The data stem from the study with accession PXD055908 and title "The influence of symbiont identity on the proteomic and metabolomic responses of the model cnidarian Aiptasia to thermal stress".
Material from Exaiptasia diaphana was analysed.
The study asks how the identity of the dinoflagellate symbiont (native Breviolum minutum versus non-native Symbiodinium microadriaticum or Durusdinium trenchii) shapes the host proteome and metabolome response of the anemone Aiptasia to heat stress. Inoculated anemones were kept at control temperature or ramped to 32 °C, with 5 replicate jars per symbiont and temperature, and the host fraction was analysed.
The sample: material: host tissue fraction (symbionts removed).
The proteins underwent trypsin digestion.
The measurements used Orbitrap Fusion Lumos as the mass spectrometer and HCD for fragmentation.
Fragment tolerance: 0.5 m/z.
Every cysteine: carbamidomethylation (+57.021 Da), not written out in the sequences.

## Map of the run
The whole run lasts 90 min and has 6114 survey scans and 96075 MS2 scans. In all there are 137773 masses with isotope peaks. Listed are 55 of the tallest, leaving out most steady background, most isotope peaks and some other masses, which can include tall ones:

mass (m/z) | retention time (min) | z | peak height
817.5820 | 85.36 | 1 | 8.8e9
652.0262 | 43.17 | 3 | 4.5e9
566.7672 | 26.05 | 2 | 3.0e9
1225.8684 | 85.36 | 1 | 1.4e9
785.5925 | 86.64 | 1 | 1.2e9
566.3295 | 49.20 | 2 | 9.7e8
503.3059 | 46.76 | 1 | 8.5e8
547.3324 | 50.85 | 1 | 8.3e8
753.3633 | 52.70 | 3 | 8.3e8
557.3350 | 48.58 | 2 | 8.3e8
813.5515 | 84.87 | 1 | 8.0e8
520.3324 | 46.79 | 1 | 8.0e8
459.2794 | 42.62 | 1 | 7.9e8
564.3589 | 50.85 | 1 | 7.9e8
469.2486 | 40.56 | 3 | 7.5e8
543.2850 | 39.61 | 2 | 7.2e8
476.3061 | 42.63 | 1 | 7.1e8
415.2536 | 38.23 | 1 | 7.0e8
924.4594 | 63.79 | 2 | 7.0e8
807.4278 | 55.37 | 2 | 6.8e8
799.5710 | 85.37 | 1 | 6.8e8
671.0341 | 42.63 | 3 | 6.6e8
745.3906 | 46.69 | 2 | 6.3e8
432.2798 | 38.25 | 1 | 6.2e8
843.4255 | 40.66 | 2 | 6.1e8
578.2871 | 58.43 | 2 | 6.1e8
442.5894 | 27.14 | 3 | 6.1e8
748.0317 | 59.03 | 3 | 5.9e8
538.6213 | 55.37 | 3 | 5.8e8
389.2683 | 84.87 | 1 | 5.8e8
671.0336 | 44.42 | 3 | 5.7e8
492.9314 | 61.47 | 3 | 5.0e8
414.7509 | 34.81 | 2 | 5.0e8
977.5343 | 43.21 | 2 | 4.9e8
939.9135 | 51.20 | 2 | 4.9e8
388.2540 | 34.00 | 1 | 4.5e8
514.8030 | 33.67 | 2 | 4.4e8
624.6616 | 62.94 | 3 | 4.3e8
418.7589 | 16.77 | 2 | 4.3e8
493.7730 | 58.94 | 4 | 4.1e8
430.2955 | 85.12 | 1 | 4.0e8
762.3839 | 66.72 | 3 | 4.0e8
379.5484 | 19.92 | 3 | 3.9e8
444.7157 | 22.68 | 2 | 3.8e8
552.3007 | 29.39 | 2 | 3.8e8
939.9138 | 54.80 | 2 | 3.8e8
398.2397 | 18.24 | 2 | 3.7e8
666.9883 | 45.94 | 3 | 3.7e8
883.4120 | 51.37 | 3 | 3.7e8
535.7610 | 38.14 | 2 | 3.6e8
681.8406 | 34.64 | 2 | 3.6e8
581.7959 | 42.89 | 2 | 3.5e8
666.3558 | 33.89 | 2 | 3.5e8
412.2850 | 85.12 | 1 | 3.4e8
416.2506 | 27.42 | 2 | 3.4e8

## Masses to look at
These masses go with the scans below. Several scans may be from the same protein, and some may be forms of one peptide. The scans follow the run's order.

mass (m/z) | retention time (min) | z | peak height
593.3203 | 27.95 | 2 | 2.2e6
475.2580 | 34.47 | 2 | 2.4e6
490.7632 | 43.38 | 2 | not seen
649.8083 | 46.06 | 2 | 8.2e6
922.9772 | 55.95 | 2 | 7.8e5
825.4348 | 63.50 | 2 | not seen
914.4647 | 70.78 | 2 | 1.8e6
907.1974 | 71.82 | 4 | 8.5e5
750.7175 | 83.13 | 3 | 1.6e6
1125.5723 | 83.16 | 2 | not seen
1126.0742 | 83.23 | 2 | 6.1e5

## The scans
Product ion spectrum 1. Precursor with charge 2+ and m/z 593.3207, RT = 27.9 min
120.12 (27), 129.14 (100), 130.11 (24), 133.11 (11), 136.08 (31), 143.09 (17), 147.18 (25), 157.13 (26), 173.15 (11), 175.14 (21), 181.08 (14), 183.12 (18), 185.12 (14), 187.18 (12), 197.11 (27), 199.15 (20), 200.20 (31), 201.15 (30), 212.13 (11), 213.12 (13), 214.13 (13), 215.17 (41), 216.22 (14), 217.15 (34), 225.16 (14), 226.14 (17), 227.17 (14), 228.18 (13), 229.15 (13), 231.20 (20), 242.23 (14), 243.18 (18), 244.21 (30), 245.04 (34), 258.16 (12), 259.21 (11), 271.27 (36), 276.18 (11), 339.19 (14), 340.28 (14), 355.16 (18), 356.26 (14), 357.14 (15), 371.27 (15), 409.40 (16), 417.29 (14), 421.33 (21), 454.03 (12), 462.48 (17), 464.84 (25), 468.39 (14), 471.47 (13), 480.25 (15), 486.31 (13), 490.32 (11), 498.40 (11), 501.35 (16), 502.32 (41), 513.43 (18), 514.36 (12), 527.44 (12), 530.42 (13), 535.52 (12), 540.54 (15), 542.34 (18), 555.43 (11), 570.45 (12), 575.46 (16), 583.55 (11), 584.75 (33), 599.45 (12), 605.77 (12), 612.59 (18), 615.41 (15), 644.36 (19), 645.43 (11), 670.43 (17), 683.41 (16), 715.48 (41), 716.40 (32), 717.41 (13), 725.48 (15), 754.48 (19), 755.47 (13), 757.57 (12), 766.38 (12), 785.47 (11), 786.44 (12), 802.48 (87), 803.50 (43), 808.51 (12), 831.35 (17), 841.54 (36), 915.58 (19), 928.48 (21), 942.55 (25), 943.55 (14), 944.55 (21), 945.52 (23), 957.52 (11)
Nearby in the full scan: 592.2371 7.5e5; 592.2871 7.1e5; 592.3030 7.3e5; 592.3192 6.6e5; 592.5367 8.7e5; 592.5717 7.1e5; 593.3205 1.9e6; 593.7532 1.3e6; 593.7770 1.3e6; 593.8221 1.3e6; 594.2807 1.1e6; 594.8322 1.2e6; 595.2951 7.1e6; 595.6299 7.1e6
Peptide: GVNLSANLQNR
Conf.: 0.99
Source protein: Dystrophin (A0A913YBN7)
Assigned peaks: 129.14: a2, 157.13: b2, 175.14: y1, 243.18: a3, 271.27: b3, 417.29: y3, 471.47: b5, 530.42: y4, 542.34: b6, 584.75: parent-H2O++, 644.36: y5, 715.48: y6, 802.48: y7, 803.50: y7 isotope, 915.58: y8

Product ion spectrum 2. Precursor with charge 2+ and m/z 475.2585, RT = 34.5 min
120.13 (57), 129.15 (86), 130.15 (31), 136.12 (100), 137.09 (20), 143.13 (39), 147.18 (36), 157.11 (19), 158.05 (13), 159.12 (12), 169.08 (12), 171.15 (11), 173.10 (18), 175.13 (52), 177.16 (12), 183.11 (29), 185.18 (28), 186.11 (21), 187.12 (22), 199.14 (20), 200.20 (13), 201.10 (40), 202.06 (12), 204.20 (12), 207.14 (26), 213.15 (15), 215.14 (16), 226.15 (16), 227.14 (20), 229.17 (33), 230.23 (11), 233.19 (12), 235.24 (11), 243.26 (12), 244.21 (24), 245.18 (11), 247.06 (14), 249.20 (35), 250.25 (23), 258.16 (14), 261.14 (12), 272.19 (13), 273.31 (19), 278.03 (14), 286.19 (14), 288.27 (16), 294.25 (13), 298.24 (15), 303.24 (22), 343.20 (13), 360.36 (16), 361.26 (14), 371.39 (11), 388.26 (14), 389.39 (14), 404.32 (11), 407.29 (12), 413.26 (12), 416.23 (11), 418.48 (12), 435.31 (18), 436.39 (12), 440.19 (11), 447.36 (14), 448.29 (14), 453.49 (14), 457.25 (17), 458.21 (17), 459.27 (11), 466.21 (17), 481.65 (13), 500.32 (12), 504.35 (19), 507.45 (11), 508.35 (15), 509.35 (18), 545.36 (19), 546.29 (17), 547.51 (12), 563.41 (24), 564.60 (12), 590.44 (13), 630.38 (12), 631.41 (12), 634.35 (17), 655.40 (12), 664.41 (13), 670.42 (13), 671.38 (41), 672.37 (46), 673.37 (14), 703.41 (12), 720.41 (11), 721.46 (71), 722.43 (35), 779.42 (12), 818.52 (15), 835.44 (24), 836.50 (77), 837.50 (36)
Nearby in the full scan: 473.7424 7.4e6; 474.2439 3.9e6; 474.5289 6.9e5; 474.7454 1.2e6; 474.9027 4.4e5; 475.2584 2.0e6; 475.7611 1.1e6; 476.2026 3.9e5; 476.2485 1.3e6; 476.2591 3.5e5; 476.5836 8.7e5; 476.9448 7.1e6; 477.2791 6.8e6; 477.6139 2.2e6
Peptide: IDSAQFLR
Conf.: 0.98
Source protein: Dystrophin (A0A913YBN7)
Assigned peaks: 120.13: immonium F, 157.11: y1-H2O, 175.13: y1, 201.10: a2, 229.17: b2, 288.27: y2, 298.24: b3-H2O, 435.31: y3, 466.21: parent-H2O++, 563.41: y4, 564.60: y4 isotope, 721.46: y6, 722.43: y6 isotope, 836.50: y7, 837.50: y7 isotope

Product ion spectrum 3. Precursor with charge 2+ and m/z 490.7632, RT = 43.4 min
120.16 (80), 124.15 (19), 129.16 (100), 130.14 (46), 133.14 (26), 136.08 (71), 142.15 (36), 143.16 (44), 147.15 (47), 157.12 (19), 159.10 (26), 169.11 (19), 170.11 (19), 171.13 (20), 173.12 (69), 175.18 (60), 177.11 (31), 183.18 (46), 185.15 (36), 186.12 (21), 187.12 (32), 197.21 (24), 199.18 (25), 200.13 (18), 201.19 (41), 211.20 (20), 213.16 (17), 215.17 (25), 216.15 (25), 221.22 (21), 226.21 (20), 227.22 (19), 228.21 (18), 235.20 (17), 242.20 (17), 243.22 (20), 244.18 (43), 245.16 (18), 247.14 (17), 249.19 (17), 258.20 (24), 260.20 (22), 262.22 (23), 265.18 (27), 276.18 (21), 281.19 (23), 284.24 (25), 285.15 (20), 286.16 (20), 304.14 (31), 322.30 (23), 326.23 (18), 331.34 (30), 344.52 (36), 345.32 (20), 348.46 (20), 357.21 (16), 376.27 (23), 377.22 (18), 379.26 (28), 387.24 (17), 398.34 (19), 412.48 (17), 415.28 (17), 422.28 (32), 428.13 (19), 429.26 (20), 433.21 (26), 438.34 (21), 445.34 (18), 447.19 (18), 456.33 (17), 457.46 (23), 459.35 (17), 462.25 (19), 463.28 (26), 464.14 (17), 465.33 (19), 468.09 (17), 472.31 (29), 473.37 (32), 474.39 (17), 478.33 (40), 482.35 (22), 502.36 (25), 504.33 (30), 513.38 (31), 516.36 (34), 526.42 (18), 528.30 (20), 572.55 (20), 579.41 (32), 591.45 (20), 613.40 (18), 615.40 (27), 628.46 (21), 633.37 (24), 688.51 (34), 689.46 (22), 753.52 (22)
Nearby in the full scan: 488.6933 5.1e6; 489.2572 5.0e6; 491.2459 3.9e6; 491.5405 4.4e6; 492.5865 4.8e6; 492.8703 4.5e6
Peptide: EYPIVGFR
Conf.: 0.85
Competing matches: anything else (prob. 0.15)
Source protein: Dystrophin (A0A913YBN7)
Assigned peaks: 120.16: immonium F, 136.08: immonium Y, 157.12: y1-H2O, 175.18: y1, 265.18: a2, 304.14: y2-H2O, 322.30: y2, 379.26: y3, 478.33: y4, 591.45: y5, 688.51: y6

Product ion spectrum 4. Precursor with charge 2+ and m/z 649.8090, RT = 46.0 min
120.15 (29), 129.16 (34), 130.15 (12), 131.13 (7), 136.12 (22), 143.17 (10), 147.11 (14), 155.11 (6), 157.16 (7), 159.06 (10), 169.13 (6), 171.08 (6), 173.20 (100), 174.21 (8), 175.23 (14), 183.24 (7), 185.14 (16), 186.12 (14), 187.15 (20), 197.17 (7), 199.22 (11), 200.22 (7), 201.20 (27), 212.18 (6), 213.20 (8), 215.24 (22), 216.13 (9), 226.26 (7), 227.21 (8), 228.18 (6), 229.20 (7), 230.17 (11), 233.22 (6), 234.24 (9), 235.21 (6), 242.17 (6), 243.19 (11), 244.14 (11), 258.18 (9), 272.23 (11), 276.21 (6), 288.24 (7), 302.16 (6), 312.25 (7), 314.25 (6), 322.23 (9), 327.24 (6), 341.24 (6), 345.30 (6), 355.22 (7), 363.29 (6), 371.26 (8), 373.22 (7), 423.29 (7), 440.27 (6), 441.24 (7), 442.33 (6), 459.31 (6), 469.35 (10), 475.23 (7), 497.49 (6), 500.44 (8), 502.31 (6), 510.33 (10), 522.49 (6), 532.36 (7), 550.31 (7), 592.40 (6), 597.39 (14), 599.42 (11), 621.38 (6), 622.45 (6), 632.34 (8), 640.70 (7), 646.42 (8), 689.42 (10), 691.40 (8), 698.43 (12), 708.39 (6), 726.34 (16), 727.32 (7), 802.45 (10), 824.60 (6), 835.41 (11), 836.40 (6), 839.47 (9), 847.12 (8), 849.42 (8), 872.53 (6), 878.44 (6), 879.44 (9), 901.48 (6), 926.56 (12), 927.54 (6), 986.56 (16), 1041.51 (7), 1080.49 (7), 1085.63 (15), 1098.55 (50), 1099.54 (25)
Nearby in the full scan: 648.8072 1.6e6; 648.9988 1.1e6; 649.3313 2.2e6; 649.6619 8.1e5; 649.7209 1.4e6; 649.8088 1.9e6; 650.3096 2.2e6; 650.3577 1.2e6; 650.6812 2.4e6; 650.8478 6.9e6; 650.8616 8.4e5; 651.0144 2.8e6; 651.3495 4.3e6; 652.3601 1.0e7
Peptide: SIGDSLESFESK
Conf.: 0.99
Source protein: Dystrophin (A0A913YBN7)
Assigned peaks: 120.15: immonium F, 129.16: y1-H2O, 147.11: y1, 173.20: a2, 183.24: b2-H2O, 201.20: b2, 230.17: a3, 234.24: y2, 258.18: b3, 355.22: b4-H2O, 363.29: y3, 373.22: b4, 510.33: y4, 597.39: y5, 708.39: y6-H2O, 726.34: y6, 727.32: y6 isotope, 839.47: y7, 926.56: y8, 927.54: y8 isotope, 1041.51: y9, 1080.49: y10-H2O, 1098.55: y10, 1099.54: y10 isotope

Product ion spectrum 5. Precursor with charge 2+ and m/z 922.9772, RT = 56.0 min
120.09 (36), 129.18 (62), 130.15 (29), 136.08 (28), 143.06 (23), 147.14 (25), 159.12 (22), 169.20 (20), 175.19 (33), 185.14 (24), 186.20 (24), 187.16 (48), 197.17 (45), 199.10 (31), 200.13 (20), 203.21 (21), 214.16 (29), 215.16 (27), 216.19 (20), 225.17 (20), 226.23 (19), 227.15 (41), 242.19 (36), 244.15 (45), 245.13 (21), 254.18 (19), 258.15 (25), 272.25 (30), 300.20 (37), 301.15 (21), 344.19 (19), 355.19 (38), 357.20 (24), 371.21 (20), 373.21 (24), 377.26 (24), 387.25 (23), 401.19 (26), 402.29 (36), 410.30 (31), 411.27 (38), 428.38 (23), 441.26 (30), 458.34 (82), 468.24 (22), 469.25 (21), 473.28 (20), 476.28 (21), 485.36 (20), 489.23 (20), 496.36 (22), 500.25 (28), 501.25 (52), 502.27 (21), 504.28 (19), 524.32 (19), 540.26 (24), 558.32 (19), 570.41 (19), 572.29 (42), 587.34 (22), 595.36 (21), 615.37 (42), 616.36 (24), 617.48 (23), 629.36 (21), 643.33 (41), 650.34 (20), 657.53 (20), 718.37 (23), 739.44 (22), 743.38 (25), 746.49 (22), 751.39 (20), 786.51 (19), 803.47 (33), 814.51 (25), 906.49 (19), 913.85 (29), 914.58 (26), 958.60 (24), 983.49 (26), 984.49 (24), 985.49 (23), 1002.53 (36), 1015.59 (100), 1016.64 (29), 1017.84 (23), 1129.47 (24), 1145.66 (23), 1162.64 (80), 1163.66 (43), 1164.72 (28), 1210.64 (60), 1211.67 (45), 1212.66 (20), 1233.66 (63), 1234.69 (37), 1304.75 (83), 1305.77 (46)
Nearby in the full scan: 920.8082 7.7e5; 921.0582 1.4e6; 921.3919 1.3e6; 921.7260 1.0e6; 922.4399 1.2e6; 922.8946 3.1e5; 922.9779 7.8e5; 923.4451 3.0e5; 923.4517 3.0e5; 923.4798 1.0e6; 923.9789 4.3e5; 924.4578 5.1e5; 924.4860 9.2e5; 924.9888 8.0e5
Peptide: QLGEIAAFGGSNIEPSVR
Conf.: 0.99
Source protein: Dystrophin (A0A913YBN7)
Assigned peaks: 120.09: immonium F, 175.19: y1, 214.16: a2, 225.17: b2-NH3, 242.19: b2, 410.30: b4-H2O, 411.27: b4-NH3, 428.38: b4, 441.26: y4-NH3, 458.34: y4, 524.32: b5-NH3, 587.34: y5, 595.36: b6-NH3, 814.51: y7, 958.60: y9, 1015.59: y10, 1016.64: y10 isotope, 1145.66: b12, 1162.64: y11, 1163.66: y11 isotope, 1233.66: y12, 1234.69: y12 isotope, 1304.75: y13, 1305.77: y13 isotope

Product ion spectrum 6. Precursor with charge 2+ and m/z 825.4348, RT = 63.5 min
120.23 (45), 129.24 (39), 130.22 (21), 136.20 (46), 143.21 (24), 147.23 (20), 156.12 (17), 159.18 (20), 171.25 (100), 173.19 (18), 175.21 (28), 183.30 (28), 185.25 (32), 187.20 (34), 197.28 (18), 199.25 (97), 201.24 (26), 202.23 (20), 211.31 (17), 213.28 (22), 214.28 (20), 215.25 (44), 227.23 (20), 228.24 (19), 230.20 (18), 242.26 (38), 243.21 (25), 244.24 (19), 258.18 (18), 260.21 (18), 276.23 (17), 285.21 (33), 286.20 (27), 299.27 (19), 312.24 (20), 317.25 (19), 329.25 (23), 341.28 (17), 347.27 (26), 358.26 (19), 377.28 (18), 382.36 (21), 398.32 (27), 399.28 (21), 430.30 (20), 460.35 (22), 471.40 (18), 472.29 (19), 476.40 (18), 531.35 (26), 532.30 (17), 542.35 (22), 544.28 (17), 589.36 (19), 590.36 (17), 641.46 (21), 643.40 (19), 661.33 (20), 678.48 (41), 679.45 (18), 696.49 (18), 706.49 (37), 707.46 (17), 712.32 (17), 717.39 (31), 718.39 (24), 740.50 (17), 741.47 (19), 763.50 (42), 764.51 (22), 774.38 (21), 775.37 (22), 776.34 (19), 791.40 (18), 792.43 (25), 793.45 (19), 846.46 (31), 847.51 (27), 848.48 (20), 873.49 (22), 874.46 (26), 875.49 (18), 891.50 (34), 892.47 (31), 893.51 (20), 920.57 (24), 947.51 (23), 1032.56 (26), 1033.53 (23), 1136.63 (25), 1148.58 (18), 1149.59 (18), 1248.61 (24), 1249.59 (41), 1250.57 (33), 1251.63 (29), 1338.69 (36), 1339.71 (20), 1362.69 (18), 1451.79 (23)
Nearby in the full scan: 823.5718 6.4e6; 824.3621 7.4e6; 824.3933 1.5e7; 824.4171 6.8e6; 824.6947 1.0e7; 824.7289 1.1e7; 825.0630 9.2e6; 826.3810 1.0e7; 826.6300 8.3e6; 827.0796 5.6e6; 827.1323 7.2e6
Peptide: VVLSDSEEIFALAEK
Conf.: 0.99
Source protein: Dystrophin (A0A913YBN7)
Assigned peaks: 120.23: immonium F, 129.24: y1-H2O, 147.23: y1, 171.25: a2, 199.25: b2, 258.18: y2-H2O, 276.23: y2, 312.24: b3, 329.25: y3-H2O, 347.27: y3, 460.35: y4, 531.35: y5, 678.48: y6, 679.45: y6 isotope, 712.32: b7-H2O, 791.40: y7, 920.57: y8, 1032.56: y9-NH3, 1136.63: y10, 1338.69: y12, 1339.71: y12 isotope, 1451.79: y13

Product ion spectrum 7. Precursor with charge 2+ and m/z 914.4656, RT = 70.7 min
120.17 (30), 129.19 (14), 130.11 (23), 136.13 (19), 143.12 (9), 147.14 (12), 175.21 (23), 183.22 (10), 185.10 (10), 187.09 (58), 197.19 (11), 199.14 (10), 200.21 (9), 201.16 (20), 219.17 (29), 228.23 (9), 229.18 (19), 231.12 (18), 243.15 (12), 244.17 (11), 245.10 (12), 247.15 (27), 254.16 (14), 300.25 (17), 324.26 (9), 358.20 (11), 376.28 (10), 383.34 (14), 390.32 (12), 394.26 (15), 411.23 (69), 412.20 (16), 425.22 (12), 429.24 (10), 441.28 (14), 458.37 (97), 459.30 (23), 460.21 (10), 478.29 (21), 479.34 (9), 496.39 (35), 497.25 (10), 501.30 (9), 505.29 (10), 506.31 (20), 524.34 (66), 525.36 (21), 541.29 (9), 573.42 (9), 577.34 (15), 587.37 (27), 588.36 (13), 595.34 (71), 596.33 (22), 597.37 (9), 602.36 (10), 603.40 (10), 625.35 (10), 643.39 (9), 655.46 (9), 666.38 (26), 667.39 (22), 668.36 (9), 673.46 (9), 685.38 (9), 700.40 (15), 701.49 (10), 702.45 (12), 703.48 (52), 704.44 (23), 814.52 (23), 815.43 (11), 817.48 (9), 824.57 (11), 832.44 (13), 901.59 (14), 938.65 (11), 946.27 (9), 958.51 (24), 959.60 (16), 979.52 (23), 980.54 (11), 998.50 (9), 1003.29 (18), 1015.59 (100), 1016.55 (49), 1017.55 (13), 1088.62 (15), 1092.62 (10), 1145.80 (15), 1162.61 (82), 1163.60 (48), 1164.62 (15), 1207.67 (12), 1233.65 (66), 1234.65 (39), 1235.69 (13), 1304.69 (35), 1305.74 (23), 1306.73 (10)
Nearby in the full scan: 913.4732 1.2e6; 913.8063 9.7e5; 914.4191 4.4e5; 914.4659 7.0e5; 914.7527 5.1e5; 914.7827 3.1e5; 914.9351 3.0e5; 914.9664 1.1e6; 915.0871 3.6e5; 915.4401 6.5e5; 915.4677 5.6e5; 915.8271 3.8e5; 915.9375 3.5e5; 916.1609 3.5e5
Relative to scan 5, the neutral mass is about 17.02 Da lighter. The peaks in common include scan 5's y4, y5, y7, y9, y10, y11, y12 and y13. Moved by the same mass: that scan's b4 to 411.23.
Peptide: (pyro)-QLGEIAAFGGSNIEPSVR
Conf.: 0.99
Source protein: Dystrophin (A0A913YBN7)
Assigned peaks: 120.17: immonium F, 175.21: y1, 197.19: a2, 254.16: a3, 394.26: b4-NH3, 411.23: b4, 412.20: b4 isotope, 441.28: y4-NH3, 458.37: y4, 459.30: y4 isotope, 496.39: a5, 506.31: b5-H2O, 524.34: b5, 525.36: b5 isotope, 577.34: b6-H2O, 587.37: y5, 588.36: y5 isotope, 595.34: b6, 596.33: b6 isotope, 666.38: b7, 700.40: y6, 814.52: y7, 815.43: y7 isotope, 901.59: y8, 958.51: y9, 959.60: y9 isotope, 998.50: y10-NH3, 1015.59: y10, 1016.55: y10 isotope, 1162.61: y11, 1163.60: y11 isotope, 1233.65: y12, 1234.65: y12 isotope, 1304.69: y13, 1305.74: y13 isotope

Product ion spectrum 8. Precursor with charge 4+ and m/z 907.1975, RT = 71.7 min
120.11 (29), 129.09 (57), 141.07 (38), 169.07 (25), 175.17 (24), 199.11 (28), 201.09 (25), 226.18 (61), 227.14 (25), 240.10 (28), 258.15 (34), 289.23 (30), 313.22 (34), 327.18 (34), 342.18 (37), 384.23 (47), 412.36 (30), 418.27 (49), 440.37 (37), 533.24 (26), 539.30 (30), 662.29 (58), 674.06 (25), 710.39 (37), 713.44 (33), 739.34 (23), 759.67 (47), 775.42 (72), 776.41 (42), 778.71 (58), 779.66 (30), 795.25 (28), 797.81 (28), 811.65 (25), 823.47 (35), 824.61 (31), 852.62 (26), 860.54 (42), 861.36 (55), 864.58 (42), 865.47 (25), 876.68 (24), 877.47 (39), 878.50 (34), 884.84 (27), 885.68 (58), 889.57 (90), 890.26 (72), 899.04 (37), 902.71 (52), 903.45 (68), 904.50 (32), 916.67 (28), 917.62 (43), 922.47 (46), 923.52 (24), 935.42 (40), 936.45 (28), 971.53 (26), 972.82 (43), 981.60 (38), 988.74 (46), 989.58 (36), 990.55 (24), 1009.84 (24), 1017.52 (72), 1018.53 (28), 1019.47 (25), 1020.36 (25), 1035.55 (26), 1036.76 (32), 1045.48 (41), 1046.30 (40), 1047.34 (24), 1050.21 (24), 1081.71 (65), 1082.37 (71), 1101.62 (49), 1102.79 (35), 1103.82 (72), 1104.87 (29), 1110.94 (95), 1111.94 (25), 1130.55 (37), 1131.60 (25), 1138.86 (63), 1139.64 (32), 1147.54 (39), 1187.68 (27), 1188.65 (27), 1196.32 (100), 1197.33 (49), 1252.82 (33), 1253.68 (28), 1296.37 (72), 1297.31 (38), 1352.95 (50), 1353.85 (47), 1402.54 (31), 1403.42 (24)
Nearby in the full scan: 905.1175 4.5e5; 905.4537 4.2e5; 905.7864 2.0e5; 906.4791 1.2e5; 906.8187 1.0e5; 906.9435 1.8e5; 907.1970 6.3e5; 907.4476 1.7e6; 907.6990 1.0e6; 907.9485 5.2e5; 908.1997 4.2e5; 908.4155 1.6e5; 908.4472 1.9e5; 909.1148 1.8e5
Peptide: APQSPTQIVLSLDADEKEDLESEINKLEDENR
Conf.: 0.99
Source protein: Dystrophin (A0A913YBN7)
Assigned peaks: 141.07: a2, 169.07: b2, 175.17: y1, 289.23: y2, 384.23: b4, 412.36: b8++, 418.27: y3, 533.24: y4, 662.29: y5, 674.06: y11++, 710.39: b7, 759.67: y19+++, 775.42: y6, 776.41: y6 isotope, 797.81: y20+++, 823.47: b8, 852.62: y14++, 902.71: parent-H2O++++, 903.45: y7, 904.50: y7 isotope, 922.47: b9, 923.52: b9 isotope, 935.42: y24+++, 1017.52: y8, 1018.53: y8 isotope, 1035.55: b10, 1045.48: y17++, 1130.55: y9, 1131.60: y9 isotope, 1138.86: y19++, 1196.32: y20++, 1252.82: y21++, 1296.37: y22++, 1352.95: y23++, 1402.54: y24++

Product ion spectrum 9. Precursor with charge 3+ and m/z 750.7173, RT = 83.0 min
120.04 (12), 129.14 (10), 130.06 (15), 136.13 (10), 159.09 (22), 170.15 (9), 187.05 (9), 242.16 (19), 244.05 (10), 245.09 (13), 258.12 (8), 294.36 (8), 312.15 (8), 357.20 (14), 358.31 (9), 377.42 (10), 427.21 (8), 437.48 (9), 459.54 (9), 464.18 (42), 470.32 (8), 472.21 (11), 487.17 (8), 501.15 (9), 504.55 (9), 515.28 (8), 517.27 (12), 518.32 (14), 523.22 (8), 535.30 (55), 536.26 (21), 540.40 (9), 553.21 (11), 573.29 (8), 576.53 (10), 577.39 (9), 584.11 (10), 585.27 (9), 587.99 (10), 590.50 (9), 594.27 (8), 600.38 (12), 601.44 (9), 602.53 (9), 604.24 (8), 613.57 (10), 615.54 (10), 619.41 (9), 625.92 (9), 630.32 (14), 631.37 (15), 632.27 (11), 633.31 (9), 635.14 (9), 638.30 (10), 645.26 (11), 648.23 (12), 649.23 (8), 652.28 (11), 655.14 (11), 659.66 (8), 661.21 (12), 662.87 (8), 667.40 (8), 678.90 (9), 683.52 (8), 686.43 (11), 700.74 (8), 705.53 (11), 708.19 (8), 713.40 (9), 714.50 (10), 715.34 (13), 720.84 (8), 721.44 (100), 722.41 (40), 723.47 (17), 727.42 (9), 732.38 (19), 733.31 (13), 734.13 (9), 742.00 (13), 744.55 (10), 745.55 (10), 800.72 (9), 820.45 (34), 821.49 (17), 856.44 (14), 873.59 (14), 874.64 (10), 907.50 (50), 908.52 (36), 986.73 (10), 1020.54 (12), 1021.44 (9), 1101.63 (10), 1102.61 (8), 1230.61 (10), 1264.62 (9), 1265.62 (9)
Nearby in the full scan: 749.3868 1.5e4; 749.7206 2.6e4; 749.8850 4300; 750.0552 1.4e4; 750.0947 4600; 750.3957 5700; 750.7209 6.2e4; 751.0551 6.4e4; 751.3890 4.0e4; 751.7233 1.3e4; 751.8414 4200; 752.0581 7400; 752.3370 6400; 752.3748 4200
Peptide: LQQFLNELDELSVWASTTR
Conf.: 0.99
Source protein: Dystrophin (A0A913YBN7)
Assigned peaks: 120.04: immonium F, 159.09: immonium W, 242.16: b2, 464.18: y4, 517.27: b4, 518.32: y5-NH3, 535.30: y5, 536.26: y5 isotope, 630.32: b5, 721.44: y6, 722.41: y6 isotope, 727.42: b6-NH3, 820.45: y7, 821.49: y7 isotope, 856.44: b7-NH3, 907.50: y8, 908.52: y8 isotope, 1020.54: y9, 1021.44: y9 isotope, 1101.63: b9, 1102.61: b9 isotope, 1230.61: b10, 1264.62: y11, 1265.62: y11 isotope

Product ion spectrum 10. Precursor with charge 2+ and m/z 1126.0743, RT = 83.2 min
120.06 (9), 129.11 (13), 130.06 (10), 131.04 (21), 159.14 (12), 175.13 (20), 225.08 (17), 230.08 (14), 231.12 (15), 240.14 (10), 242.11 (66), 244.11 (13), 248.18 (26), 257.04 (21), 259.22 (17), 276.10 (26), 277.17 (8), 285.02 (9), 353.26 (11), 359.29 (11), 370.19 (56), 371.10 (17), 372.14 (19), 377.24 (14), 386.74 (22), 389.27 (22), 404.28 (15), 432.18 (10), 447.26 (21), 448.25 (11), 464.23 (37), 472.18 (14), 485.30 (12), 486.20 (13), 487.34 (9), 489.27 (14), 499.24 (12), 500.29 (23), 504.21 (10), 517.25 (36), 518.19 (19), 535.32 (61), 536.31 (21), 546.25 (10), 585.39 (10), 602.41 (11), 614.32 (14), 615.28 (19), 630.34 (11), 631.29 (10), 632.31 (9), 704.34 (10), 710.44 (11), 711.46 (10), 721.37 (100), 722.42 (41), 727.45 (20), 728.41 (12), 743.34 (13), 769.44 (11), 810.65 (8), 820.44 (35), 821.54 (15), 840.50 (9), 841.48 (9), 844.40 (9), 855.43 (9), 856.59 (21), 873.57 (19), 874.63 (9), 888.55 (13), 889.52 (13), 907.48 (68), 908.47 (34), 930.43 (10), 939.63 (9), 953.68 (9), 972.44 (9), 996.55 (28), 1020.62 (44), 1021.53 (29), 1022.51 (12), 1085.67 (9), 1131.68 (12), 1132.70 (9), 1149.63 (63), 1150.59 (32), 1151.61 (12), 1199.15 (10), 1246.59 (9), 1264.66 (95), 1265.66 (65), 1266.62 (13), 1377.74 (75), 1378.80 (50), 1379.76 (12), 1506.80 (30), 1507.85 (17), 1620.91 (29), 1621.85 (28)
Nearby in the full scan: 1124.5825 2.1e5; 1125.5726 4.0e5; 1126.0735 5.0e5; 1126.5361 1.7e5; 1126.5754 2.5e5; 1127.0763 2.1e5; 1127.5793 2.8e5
Peptide: LQQFLNELDELSVWASTTR with an M+1 precursor
Conf.: 0.99
Source protein: Dystrophin (A0A913YBN7)
Assigned peaks: 120.06: immonium F, 159.14: immonium W, 175.13: y1, 225.08: b2-NH3, 242.11: b2, 276.10: y2, 353.26: b3-NH3, 370.19: b3, 371.10: b3 isotope, 377.24: y3, 447.26: y4-NH3, 464.23: y4, 489.27: a4, 499.24: b4-H2O, 500.29: b4-NH3, 517.25: b4, 535.32: y5, 536.31: y5 isotope, 602.41: a5, 630.34: b5, 704.34: y6-NH3, 721.37: y6, 722.42: y6 isotope, 727.45: b6-NH3, 728.41: b6-NH3 isotope, 820.44: y7, 821.54: y7 isotope, 855.43: b7-H2O, 873.57: b7, 874.63: b7 isotope, 907.48: y8, 908.47: y8 isotope, 1020.62: y9, 1021.53: y9 isotope, 1149.63: y10, 1150.59: y10 isotope, 1246.59: y11-H2O, 1264.66: y11, 1265.66: y11 isotope, 1377.74: y12, 1378.80: y12 isotope, 1506.80: y13, 1507.85: y13 isotope, 1620.91: y14, 1621.85: y14 isotope

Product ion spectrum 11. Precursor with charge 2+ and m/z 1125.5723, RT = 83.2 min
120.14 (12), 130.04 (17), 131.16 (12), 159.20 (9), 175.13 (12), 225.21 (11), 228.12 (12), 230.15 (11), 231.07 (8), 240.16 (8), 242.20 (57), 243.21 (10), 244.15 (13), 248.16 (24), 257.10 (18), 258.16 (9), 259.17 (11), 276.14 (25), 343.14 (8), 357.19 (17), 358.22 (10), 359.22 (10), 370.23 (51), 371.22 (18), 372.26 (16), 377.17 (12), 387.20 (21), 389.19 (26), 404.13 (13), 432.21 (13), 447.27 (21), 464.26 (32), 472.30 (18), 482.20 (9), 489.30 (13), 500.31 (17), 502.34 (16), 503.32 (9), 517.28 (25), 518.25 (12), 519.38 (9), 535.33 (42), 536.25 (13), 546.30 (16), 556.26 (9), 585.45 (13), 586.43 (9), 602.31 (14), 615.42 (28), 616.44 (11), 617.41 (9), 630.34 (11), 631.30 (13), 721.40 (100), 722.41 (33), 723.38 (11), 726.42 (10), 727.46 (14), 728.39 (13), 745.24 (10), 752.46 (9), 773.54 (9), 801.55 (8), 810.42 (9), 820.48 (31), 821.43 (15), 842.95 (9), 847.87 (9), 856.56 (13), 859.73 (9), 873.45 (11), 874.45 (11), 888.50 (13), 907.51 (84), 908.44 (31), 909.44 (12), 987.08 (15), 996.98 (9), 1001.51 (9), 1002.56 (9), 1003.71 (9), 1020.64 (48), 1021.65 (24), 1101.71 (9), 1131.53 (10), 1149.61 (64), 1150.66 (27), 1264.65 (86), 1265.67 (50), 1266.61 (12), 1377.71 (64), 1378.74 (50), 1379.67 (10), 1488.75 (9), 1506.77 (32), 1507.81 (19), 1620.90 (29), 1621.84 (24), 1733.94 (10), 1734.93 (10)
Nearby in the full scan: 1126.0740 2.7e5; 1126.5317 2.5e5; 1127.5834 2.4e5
The same neutral mass as scan 9, at another charge and at about the same time. The peaks in common include that scan's b9, y4, y5, y6, y7, y8, y9 and y11.
Peptide: LQQFLNELDELSVWASTTR
Conf.: 0.99
Source protein: Dystrophin (A0A913YBN7)
Assigned peaks: 120.14: immonium F, 159.20: immonium W, 175.13: y1, 225.21: b2-NH3, 242.20: b2, 259.17: y2-NH3, 276.14: y2, 359.22: y3-H2O, 370.23: b3, 371.22: b3 isotope, 377.17: y3, 447.27: y4-NH3, 464.26: y4, 489.30: a4, 500.31: b4-NH3, 517.28: b4, 535.33: y5, 536.25: y5 isotope, 602.31: a5, 630.34: b5, 721.40: y6, 722.41: y6 isotope, 726.42: b6-H2O, 727.46: b6-NH3, 820.48: y7, 821.43: y7 isotope, 873.45: b7, 907.51: y8, 908.44: y8 isotope, 1002.56: y9-H2O, 1020.64: y9, 1021.65: y9 isotope, 1101.71: b9, 1149.61: y10, 1150.66: y10 isotope, 1264.65: y11, 1265.67: y11 isotope, 1377.71: y12, 1378.74: y12 isotope, 1488.75: y13-H2O, 1506.77: y13, 1507.81: y13 isotope, 1620.90: y14, 1621.84: y14 isotope, 1733.94: y15, 1734.93: y15 isotope

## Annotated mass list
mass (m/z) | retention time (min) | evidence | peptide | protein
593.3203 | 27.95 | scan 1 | GVNLSANLQNR | Dystrophin (A0A913YBN7)
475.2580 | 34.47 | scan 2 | IDSAQFLR | Dystrophin (A0A913YBN7)
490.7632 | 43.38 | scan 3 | EYPIVGFR | Dystrophin (A0A913YBN7)
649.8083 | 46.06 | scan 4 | SIGDSLESFESK | Dystrophin (A0A913YBN7)
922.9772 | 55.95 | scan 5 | QLGEIAAFGGSNIEPSVR | Dystrophin (A0A913YBN7)
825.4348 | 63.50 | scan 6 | VVLSDSEEIFALAEK | Dystrophin (A0A913YBN7)
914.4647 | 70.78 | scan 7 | (pyro)-QLGEIAAFGGSNIEPSVR | Dystrophin (A0A913YBN7)
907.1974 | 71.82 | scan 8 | APQSPTQIVLSLDADEKEDLESEINKLEDENR | Dystrophin (A0A913YBN7)
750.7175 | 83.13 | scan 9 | LQQFLNELDELSVWASTTR | Dystrophin (A0A913YBN7)
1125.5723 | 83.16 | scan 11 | LQQFLNELDELSVWASTTR | Dystrophin (A0A913YBN7)
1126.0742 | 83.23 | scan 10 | LQQFLNELDELSVWASTTR with an M+1 precursor | Dystrophin (A0A913YBN7)

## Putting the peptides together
- Scans 1, 2, 3, 4, 5, 6, 7, 8, 9, 10 and 11: 8 peptides of Dystrophin (A0A913YBN7). These scans cover residues 985-996, 1272-1290, 1431-1445, 1891-1901, 2133-2150, 2162-2169, 2204-2211 and 2357-2388 of its 2547 residues.